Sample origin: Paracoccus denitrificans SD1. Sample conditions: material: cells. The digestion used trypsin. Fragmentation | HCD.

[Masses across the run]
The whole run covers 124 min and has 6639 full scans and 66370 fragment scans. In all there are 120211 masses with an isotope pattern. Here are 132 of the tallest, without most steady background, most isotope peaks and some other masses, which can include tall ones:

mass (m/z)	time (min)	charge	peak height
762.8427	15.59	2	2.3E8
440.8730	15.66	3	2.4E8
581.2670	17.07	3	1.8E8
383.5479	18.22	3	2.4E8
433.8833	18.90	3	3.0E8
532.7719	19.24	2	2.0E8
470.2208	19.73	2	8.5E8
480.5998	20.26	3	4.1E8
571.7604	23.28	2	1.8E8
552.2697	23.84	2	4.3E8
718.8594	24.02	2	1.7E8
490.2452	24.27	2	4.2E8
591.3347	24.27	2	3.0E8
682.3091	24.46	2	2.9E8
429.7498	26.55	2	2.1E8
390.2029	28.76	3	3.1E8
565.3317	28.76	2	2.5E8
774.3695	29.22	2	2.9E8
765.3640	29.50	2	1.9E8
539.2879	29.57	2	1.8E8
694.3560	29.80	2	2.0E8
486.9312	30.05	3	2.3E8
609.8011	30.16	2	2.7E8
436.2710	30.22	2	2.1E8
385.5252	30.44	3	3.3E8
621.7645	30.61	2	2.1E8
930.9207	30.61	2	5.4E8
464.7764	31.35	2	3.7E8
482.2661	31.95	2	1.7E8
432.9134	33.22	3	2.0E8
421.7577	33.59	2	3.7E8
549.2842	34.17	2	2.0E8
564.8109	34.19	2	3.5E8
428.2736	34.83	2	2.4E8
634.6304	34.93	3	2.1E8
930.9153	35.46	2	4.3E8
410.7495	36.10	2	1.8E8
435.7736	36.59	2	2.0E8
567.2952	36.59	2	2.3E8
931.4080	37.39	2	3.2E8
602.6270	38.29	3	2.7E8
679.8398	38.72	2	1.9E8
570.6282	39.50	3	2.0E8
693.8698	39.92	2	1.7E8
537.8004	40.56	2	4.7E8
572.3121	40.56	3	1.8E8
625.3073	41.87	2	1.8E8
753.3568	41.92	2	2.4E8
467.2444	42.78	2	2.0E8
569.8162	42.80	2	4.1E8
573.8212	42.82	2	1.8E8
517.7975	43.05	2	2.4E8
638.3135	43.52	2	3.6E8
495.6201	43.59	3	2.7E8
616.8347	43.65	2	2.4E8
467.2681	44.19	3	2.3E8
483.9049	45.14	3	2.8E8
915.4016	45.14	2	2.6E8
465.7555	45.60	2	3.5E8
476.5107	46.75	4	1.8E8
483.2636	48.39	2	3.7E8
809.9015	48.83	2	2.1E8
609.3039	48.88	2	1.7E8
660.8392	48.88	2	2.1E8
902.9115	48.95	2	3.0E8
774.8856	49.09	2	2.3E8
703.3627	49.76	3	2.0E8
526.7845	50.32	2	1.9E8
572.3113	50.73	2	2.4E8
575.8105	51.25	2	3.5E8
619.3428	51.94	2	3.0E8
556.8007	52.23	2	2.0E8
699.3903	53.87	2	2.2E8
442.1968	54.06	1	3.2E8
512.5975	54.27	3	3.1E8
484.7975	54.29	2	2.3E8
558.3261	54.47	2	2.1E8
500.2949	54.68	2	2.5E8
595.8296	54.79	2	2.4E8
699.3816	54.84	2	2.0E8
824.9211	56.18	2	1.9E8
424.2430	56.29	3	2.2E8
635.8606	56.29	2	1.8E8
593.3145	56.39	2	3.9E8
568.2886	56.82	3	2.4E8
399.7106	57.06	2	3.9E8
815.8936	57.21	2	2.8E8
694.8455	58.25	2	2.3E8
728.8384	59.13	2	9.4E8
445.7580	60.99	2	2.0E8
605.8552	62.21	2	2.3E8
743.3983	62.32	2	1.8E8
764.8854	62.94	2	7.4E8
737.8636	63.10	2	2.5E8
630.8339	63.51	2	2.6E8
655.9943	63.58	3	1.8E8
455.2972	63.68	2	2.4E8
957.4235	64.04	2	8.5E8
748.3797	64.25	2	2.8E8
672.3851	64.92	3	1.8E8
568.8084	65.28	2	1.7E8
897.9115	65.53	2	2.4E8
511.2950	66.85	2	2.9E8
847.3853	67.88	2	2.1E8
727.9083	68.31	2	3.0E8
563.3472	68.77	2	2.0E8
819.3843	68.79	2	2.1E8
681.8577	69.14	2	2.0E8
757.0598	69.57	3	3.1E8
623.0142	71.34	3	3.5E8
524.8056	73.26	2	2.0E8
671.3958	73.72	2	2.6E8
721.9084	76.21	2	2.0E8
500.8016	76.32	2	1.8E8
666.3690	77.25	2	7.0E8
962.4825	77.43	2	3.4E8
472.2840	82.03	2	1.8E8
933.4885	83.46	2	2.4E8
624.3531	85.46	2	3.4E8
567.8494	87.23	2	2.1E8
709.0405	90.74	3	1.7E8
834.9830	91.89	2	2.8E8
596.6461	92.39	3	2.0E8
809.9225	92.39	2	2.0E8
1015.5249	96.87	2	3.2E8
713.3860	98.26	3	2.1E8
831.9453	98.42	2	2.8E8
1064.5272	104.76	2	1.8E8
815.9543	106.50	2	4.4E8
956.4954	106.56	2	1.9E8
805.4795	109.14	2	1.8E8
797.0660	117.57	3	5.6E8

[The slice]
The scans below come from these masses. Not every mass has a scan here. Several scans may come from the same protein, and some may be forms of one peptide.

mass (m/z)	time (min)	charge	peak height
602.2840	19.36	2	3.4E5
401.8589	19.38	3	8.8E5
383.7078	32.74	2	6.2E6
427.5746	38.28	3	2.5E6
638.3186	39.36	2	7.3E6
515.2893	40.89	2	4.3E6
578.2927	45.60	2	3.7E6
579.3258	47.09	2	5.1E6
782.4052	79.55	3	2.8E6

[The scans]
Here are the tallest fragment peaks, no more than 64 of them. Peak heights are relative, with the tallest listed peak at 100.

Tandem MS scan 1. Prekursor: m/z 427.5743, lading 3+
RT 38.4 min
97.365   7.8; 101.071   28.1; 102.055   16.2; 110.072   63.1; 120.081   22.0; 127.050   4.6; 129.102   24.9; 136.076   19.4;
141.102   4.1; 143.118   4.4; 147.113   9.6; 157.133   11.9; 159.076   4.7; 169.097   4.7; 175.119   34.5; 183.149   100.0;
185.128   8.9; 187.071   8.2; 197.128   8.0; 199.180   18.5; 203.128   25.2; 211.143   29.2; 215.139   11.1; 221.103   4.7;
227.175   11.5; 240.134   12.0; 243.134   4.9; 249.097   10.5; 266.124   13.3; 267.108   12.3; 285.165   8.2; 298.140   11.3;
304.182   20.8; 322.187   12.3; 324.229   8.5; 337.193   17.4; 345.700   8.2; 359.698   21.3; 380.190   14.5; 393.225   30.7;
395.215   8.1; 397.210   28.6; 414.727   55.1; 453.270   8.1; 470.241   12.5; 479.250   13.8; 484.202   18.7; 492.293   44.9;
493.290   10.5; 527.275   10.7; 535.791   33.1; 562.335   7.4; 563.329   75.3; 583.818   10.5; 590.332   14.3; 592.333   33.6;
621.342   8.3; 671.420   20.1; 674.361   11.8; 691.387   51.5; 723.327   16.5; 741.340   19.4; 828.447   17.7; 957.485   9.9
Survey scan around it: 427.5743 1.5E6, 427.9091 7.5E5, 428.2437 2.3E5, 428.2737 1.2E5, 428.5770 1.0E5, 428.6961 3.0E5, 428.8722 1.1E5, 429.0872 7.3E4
Sequences that fit:
- PIIEHQAVAFR	0.99
Assignments: 183.149 [a2], 563.329 [y5], 110.072 [imm H], 414.727 [y7²⁺], 691.387 [y6], 492.293 [y4], 175.119 [y1], 592.333 [y10²⁺], 535.791 [y9²⁺], 393.225 [y3], 211.143 [b2], 101.071 [imm Q], 120.081 [imm F], 359.698 [b6²⁺], 199.180 [int. II-CO], 828.447 [y7], 102.055 [imm E], 380.190 [int. IEH], 590.332 [b5], 479.250 [y8²⁺], 266.124 [int. HQ], 470.241 [y8-H2O²⁺], 322.187 [y2], 267.108 [int. EH], 674.361 [y6-NH3], 227.175 [int. II], 215.139 [int. IE-CO], 527.275 [y9-NH3²⁺], 583.818 [y10-NH3²⁺], 249.097 [int. EH-H2O], 957.485 [y8], 324.229 [b3], 395.215 [b7²⁺], 453.270 [b4], 562.335 [a5], 243.134 [int. IE]

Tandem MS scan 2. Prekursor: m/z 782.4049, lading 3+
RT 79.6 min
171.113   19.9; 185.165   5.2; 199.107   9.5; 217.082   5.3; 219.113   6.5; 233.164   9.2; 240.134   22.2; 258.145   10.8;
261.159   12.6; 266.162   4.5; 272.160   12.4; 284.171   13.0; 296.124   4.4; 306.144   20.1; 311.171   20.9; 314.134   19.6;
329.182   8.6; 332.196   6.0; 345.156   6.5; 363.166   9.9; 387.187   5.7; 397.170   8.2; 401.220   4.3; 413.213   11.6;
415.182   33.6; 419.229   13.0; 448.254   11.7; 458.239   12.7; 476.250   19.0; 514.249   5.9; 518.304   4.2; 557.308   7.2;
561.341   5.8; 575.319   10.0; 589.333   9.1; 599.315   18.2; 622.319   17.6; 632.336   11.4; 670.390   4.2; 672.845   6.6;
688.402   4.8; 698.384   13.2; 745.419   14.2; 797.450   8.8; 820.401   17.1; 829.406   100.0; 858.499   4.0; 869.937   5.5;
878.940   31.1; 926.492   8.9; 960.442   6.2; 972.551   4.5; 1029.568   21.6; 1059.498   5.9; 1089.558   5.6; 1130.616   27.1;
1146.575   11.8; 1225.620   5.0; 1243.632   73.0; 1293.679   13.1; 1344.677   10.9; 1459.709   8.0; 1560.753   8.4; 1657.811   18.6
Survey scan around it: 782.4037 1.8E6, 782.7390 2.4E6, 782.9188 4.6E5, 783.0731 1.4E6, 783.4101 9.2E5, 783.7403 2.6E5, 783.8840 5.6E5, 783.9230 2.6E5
Sequences that fit:
- GISAFIVPTDTPGYEVVSVEHK	0.99
Assignments: 829.406 [y15²⁺], 1243.632 [y11], 415.182 [int. PTDT], 878.940 [y16²⁺], 240.134 [b3-H2O], 311.171 [b4-H2O], 306.144 [int. SAF], 171.113 [b2], 314.134 [int. PTD], 476.250 [b5], 1657.811 [y15], 599.315 [y5], 622.319 [y11²⁺], 820.401 [y15-H2O²⁺], 698.384 [y6], 419.229 [int. ISAF], 284.171 [y2], 458.239 [b5-H2O], 261.159 [int. FI], 272.160 [int. ISA], 1146.575 [y10], 448.254 [a5], 413.213 [y3], 1344.677 [y12], 258.145 [b3], 199.107 [int. PT], 233.164 [int. FI-CO], 589.333 [b6], 926.492 [y8], 797.450 [y7], 329.182 [b4], 1560.753 [y14], 1459.709 [y13], 672.845 [y12²⁺], 219.113 [int. AF], 332.196 [int. AFI], 561.341 [a6], 1089.558 [y9], 869.937 [y16-H2O²⁺], 217.082 [int. TD], 1225.620 [y11-H2O], 688.402 [b7], 266.162 [y2-H2O], 296.124 [int. PTD-H2O], 670.390 [b7-H2O]

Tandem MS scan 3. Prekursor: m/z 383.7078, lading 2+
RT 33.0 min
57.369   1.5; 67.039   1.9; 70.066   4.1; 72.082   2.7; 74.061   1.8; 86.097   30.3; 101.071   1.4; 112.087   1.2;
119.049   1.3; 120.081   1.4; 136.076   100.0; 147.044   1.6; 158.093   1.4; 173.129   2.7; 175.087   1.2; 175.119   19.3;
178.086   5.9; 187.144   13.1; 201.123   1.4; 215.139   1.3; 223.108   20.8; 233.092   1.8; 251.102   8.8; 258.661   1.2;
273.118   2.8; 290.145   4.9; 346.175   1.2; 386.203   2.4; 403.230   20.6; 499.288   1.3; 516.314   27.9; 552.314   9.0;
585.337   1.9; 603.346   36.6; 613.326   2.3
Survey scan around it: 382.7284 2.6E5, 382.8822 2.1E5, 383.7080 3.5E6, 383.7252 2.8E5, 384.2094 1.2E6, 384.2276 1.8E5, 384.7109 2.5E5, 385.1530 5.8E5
Sequences that fit:
- QFISSGK	0.25
Assignments: 86.097 [imm L/I], 120.081 [imm F], 101.071 [a1]

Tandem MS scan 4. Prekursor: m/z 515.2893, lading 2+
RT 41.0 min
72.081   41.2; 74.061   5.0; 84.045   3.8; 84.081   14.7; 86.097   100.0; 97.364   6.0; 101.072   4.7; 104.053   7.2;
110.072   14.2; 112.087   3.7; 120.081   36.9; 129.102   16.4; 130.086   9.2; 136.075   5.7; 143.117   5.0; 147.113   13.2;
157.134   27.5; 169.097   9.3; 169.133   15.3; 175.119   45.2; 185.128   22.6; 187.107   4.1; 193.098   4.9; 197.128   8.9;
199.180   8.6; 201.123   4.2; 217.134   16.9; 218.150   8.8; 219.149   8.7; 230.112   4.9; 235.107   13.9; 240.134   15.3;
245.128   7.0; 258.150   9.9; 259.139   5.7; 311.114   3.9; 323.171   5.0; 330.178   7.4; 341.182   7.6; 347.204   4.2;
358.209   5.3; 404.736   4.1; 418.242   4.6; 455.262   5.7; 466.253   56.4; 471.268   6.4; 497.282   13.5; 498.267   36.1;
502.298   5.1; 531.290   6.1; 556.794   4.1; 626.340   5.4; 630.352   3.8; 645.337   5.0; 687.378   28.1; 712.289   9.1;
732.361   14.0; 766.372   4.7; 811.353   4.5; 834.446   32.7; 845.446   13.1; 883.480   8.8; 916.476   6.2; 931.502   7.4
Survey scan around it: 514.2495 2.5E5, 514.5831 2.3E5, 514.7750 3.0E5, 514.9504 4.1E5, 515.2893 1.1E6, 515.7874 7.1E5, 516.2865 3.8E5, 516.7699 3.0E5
Sequences that fit:
- IALSNLEGGR	0.99
Assignments: 86.097 [imm L/I], 175.119 [y1], 157.134 [a2], 185.128 [b2], 732.361 [y7], 845.446 [y8], 916.476 [y9], 531.290 [y5], 323.171 [y6²⁺], 645.337 [y6], 84.045 [imm E-H2O], 112.087 [imm R-NH3]

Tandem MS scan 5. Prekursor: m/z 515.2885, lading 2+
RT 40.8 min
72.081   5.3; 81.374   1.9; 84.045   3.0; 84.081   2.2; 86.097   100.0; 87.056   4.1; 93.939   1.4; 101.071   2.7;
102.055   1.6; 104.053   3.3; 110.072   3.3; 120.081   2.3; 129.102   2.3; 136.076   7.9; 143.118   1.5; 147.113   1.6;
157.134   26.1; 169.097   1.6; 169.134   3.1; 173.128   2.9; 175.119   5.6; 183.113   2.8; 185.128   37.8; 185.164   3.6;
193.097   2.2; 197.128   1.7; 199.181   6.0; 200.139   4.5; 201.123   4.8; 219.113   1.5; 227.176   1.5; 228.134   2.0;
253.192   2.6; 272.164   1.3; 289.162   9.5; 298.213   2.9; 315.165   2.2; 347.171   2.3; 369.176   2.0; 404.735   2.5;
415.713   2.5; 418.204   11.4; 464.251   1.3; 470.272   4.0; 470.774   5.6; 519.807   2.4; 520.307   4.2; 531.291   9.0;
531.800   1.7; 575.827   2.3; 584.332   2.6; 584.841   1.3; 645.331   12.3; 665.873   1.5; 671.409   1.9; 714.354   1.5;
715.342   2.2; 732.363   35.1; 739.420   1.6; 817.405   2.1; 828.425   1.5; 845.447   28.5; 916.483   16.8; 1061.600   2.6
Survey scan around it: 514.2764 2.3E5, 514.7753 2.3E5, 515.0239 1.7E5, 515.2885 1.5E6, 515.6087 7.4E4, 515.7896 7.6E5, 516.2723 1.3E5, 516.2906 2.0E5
Same precursor as scan 4 and at about the same time. Recurring here: scan 4's b2, y1, y5, y6, y7, y8 and y9.
Sequences that fit:
- IALSNLEGGR	0.99
Assignments: 86.097 [imm L/I], 185.128 [b2], 732.363 [y7], 845.447 [y8], 157.134 [a2], 916.483 [y9], 645.331 [y6], 418.204 [y4], 289.162 [y3], 531.291 [y5], 175.119 [y1], 201.123 [int. LS], 200.139 [int. NL-CO], 87.056 [imm N], 84.045 [imm E-H2O], 173.128 [int. LS-CO], 298.213 [b3], 183.113 [int. LS-H2O], 715.342 [y7-NH3], 315.165 [int. LSN], 228.134 [int. NL], 102.055 [imm E], 828.425 [y8-NH3], 714.354 [y7-H2O]

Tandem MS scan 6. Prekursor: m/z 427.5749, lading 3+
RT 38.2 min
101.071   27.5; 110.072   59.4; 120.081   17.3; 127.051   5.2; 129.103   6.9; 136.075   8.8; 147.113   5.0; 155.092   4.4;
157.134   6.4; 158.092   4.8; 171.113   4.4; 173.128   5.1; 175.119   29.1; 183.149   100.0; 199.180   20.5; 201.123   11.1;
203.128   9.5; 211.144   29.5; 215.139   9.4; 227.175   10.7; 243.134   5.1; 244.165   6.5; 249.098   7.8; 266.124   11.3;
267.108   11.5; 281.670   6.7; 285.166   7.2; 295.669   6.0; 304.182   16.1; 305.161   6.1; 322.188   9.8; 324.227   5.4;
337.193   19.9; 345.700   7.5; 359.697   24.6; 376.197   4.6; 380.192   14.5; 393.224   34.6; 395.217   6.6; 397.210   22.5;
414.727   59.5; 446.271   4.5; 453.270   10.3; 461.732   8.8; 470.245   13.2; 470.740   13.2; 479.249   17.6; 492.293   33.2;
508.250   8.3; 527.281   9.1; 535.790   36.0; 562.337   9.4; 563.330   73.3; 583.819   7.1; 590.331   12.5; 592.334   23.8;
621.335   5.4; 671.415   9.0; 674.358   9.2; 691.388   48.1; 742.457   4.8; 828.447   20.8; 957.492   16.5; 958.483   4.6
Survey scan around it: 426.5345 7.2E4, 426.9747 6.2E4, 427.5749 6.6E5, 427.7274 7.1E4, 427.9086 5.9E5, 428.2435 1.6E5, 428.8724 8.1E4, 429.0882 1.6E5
The same precursor as scan 1 and at about the same time. Shared peaks include scan 1's y5, y6, y7, y7²⁺, y8, y8²⁺, y9²⁺ and y10²⁺.
Sequences that fit:
- PIIEHQAVAFR	0.99
Assignments: 183.149 [a2], 563.330 [y5], 414.727 [y7²⁺], 110.072 [imm H], 691.388 [y6], 535.790 [y9²⁺], 393.224 [y3], 492.293 [y4], 211.144 [b2], 175.119 [y1], 101.071 [imm Q], 359.697 [b6²⁺], 592.334 [y10²⁺], 828.447 [y7], 199.180 [int. II-CO], 479.249 [y8²⁺], 120.081 [imm F], 957.492 [y8], 380.192 [int. IEH], 470.245 [y8-H2O²⁺], 590.331 [b5], 267.108 [int. EH], 266.124 [int. HQ], 227.175 [int. II], 453.270 [b4], 322.188 [y2], 562.337 [a5], 215.139 [int. IE-CO], 674.358 [y6-NH3], 527.281 [y9-NH3²⁺], 508.250 [int. IEHQ], 249.098 [int. EH-H2O], 583.819 [y10-NH3²⁺], 395.217 [b7²⁺], 305.161 [y2-NH3], 295.669 [b5²⁺], 324.227 [b3], 243.134 [int. IE], 158.092 [y1-NH3], 376.197 [y3-NH3], 171.113 [int. AV]

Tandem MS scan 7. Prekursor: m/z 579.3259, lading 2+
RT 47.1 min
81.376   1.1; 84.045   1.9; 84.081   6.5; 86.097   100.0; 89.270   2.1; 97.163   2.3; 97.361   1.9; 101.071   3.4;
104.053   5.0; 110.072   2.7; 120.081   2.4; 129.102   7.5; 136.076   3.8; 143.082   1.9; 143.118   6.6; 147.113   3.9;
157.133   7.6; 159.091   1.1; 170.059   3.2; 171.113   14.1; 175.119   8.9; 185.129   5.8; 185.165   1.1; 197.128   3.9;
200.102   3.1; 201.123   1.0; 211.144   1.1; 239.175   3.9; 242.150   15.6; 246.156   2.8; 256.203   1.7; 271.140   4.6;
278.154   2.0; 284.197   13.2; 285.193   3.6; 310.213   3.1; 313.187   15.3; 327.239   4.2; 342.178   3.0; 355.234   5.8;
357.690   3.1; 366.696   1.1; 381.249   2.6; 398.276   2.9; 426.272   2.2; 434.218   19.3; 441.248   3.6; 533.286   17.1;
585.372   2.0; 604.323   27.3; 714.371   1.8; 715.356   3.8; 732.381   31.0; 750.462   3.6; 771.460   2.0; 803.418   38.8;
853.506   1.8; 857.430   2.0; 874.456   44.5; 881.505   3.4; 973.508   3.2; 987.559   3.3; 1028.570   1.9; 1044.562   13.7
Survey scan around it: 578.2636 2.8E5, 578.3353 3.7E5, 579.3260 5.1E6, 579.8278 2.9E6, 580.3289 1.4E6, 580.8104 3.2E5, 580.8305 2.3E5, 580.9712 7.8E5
Sequences that fit:
- IGIAAQAVGMAR	0.99
Assignments: 86.097 [imm L/I], 874.456 [y9], 803.418 [y8], 732.381 [y7], 604.323 [y6], 434.218 [y4], 533.286 [y5], 242.150 [int. GIA], 313.187 [int. GIAA], 171.113 [b2], 1044.562 [y11], 284.197 [b3], 175.119 [y1], 157.133 [int. IA-CO], 143.118 [a2], 355.234 [b4], 185.129 [int. IA], 104.053 [imm M], 271.140 [int. AAQ], 327.239 [a4], 715.356 [y7-NH3], 101.071 [imm Q], 200.102 [int. AQ], 342.178 [int. AAQA], 398.276 [a5], 246.156 [y2], 426.272 [b5], 857.430 [y9-NH3], 143.082 [int. AA], 84.045 [imm Q-NH3], 256.203 [a3], 366.696 [y7²⁺]

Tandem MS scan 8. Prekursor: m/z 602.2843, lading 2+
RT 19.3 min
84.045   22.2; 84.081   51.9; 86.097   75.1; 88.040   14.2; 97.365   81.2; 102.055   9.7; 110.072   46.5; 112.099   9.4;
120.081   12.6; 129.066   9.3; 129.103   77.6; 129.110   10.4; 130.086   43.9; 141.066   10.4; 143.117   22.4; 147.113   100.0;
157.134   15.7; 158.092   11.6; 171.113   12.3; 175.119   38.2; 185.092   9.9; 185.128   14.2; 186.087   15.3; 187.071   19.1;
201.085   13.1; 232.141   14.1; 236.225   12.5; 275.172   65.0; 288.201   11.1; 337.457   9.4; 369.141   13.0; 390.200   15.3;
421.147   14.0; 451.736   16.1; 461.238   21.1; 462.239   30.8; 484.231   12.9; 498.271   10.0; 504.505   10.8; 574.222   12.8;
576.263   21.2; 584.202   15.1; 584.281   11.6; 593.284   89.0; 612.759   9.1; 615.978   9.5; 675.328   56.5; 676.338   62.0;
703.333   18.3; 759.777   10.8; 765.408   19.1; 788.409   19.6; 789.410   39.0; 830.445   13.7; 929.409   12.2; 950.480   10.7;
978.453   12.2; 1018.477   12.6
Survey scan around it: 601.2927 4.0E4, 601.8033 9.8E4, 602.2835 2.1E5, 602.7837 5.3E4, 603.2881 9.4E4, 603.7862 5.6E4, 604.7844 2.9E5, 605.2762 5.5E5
Sequences that fit:
- EGDHYVIDGAK	0.99
Assignments: 147.113 [y1], 593.284 [precursor-H2O²⁺], 129.103 [y1-H2O], 86.097 [imm L/I], 275.172 [y3], 84.081 [imm K-NH3], 110.072 [imm H], 130.086 [y1-NH3], 84.045 [imm E-H2O], 187.071 [b2], 765.408 [y7], 451.736 [y8²⁺], 390.200 [y4], 584.202 [b5-H2O], 88.040 [imm D], 421.147 [b4-H2O], 929.409 [b8], 102.055 [a1]

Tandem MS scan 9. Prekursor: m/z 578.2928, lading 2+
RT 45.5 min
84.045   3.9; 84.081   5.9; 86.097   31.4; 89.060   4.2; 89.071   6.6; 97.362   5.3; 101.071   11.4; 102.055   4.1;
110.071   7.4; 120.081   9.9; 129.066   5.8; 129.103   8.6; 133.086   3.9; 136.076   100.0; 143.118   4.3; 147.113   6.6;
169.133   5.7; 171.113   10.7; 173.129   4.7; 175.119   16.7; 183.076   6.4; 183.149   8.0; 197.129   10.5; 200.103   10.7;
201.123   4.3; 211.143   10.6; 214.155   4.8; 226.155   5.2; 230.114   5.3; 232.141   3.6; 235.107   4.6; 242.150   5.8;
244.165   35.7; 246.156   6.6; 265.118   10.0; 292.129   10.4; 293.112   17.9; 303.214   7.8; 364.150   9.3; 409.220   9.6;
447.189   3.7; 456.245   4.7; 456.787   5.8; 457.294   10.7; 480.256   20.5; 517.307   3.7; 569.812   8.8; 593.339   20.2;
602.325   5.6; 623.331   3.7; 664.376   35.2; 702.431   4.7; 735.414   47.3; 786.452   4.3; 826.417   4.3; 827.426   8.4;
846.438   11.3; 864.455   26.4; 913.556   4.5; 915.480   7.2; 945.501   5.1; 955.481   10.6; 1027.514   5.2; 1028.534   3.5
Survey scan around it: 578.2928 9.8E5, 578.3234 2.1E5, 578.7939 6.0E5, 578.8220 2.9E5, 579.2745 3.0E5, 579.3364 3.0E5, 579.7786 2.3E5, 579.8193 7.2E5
Sequences that fit:
- GAYEAALAYAR	0.99
Assignments: 136.076 [imm Y], 735.414 [y7], 664.376 [y6], 86.097 [imm L/I], 864.455 [y8], 480.256 [y4], 593.339 [y5], 293.112 [int. YE], 175.119 [y1], 101.071 [a2], 292.129 [b3], 265.118 [int. YE-CO], 409.220 [y3], 364.150 [int. AYE], 246.156 [y2], 129.066 [b2], 1027.514 [y9], 235.107 [int. AY], 102.055 [imm E], 84.045 [imm E-H2O]

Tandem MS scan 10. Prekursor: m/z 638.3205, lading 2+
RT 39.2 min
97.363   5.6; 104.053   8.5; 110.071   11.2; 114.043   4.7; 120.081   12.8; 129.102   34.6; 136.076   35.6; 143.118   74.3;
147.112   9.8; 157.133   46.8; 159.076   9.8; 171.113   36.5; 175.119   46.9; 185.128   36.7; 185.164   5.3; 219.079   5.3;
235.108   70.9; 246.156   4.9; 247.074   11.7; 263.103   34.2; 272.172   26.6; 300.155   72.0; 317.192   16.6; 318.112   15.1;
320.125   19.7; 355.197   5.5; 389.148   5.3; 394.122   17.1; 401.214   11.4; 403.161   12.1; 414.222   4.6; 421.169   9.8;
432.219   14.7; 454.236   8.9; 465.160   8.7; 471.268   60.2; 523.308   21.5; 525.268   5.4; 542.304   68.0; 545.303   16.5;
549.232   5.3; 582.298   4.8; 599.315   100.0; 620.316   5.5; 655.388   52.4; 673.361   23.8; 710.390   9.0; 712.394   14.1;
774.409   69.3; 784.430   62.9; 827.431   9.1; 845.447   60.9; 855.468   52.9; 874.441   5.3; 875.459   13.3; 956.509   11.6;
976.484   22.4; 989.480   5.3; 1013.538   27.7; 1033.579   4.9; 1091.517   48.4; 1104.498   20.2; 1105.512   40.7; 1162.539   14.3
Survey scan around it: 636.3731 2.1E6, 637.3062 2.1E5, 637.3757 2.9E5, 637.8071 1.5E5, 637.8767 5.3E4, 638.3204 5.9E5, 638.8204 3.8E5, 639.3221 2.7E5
Sequences that fit:
- LADMATQIDAAR	0.99
Assignments: 300.155 [b3], 774.409 [y7], 845.447 [y8], 1091.517 [y10], 175.119 [y1], 157.133 [a2], 185.128 [b2], 673.361 [y6], 976.484 [y9], 317.192 [y3], 545.303 [y5], 318.112 [int. ADM], 432.219 [y4], 827.431 [y8-H2O], 104.053 [imm M], 389.148 [int. ADMA], 246.156 [y2], 414.222 [y8-H2O²⁺]
Probable second peptide in the scan: AVDDYIPTPER [z=2] - 171.113 [b2], 401.214 [y3], 599.315 [y5], 712.394 [y6], 875.459 [y7], 1105.512 [y9]

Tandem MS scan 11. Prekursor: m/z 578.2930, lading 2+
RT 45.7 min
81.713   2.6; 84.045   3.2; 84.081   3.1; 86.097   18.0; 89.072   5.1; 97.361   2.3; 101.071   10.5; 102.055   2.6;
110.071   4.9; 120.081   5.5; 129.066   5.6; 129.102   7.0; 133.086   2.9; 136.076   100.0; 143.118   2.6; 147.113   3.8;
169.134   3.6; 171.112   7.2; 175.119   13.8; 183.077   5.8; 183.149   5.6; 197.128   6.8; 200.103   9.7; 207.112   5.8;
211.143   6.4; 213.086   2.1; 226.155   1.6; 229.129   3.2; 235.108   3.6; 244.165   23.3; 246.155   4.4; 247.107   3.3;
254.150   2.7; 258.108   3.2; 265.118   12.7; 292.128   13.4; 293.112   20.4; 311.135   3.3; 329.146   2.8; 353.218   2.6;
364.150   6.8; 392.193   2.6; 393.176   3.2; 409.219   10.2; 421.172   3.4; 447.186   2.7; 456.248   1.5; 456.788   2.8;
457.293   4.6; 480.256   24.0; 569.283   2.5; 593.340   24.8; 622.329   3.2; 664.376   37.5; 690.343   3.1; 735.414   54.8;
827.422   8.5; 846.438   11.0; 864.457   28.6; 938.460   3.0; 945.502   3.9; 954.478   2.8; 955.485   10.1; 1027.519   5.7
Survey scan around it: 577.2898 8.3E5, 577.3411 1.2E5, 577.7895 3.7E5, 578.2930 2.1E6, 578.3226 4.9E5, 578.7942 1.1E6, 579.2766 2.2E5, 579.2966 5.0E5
The same precursor as scan 9 and at about the same time. Recurring here: scan 9's y2, y3, y4, y5, y6, y7, y8 and y9.
Sequences that fit:
- GAYEAALAYAR	0.99
Assignments: 136.076 [imm Y], 735.414 [y7], 664.376 [y6], 864.457 [y8], 593.340 [y5], 480.256 [y4], 293.112 [int. YE], 86.097 [imm L/I], 175.119 [y1], 292.128 [b3], 265.118 [int. YE-CO], 846.438 [y8-H2O], 101.071 [a2], 409.219 [y3], 364.150 [int. AYE], 207.112 [int. AY-CO], 1027.519 [y9], 129.066 [b2], 246.155 [y2], 235.108 [int. AY], 421.172 [b4], 393.176 [a4], 84.045 [imm E-H2O], 229.129 [y2-NH3], 392.193 [y3-NH3], 102.055 [imm E], 569.283 [precursor-H2O²⁺]

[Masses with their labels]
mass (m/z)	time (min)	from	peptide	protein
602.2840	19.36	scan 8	EGDHYVIDGAK	3-sulfinopropanoyl-CoA desulfinase (A1B646)
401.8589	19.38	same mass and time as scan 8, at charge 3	EGDHYVIDGAK	3-sulfinopropanoyl-CoA desulfinase (A1B646)
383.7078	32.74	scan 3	QFISSGK (only a guess)	3-sulfinopropanoyl-CoA desulfinase (A1B646), if the peptide is right
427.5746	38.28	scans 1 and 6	PIIEHQAVAFR	3-sulfinopropanoyl-CoA desulfinase (A1B646)
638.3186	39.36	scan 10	LADMATQIDAAR	3-sulfinopropanoyl-CoA desulfinase (A1B646)
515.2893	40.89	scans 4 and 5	IALSNLEGGR	3-sulfinopropanoyl-CoA desulfinase (A1B646)
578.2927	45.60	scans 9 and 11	GAYEAALAYAR	3-sulfinopropanoyl-CoA desulfinase (A1B646)
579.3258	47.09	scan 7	IGIAAQAVGMAR	3-sulfinopropanoyl-CoA desulfinase (A1B646)
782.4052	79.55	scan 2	GISAFIVPTDTPGYEVVSVEHK	3-sulfinopropanoyl-CoA desulfinase (A1B646)

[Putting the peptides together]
- Scans 1, 2, 4, 5, 6, 7, 8, 9, 10 and 11: 7 peptides of 3-sulfinopropanoyl-CoA desulfinase (Pden_2906, A1B646). These scans cover residues 142-152, 178-199, 232-264 and 272-294 of its 375 residues. Scan 3 may belong here too.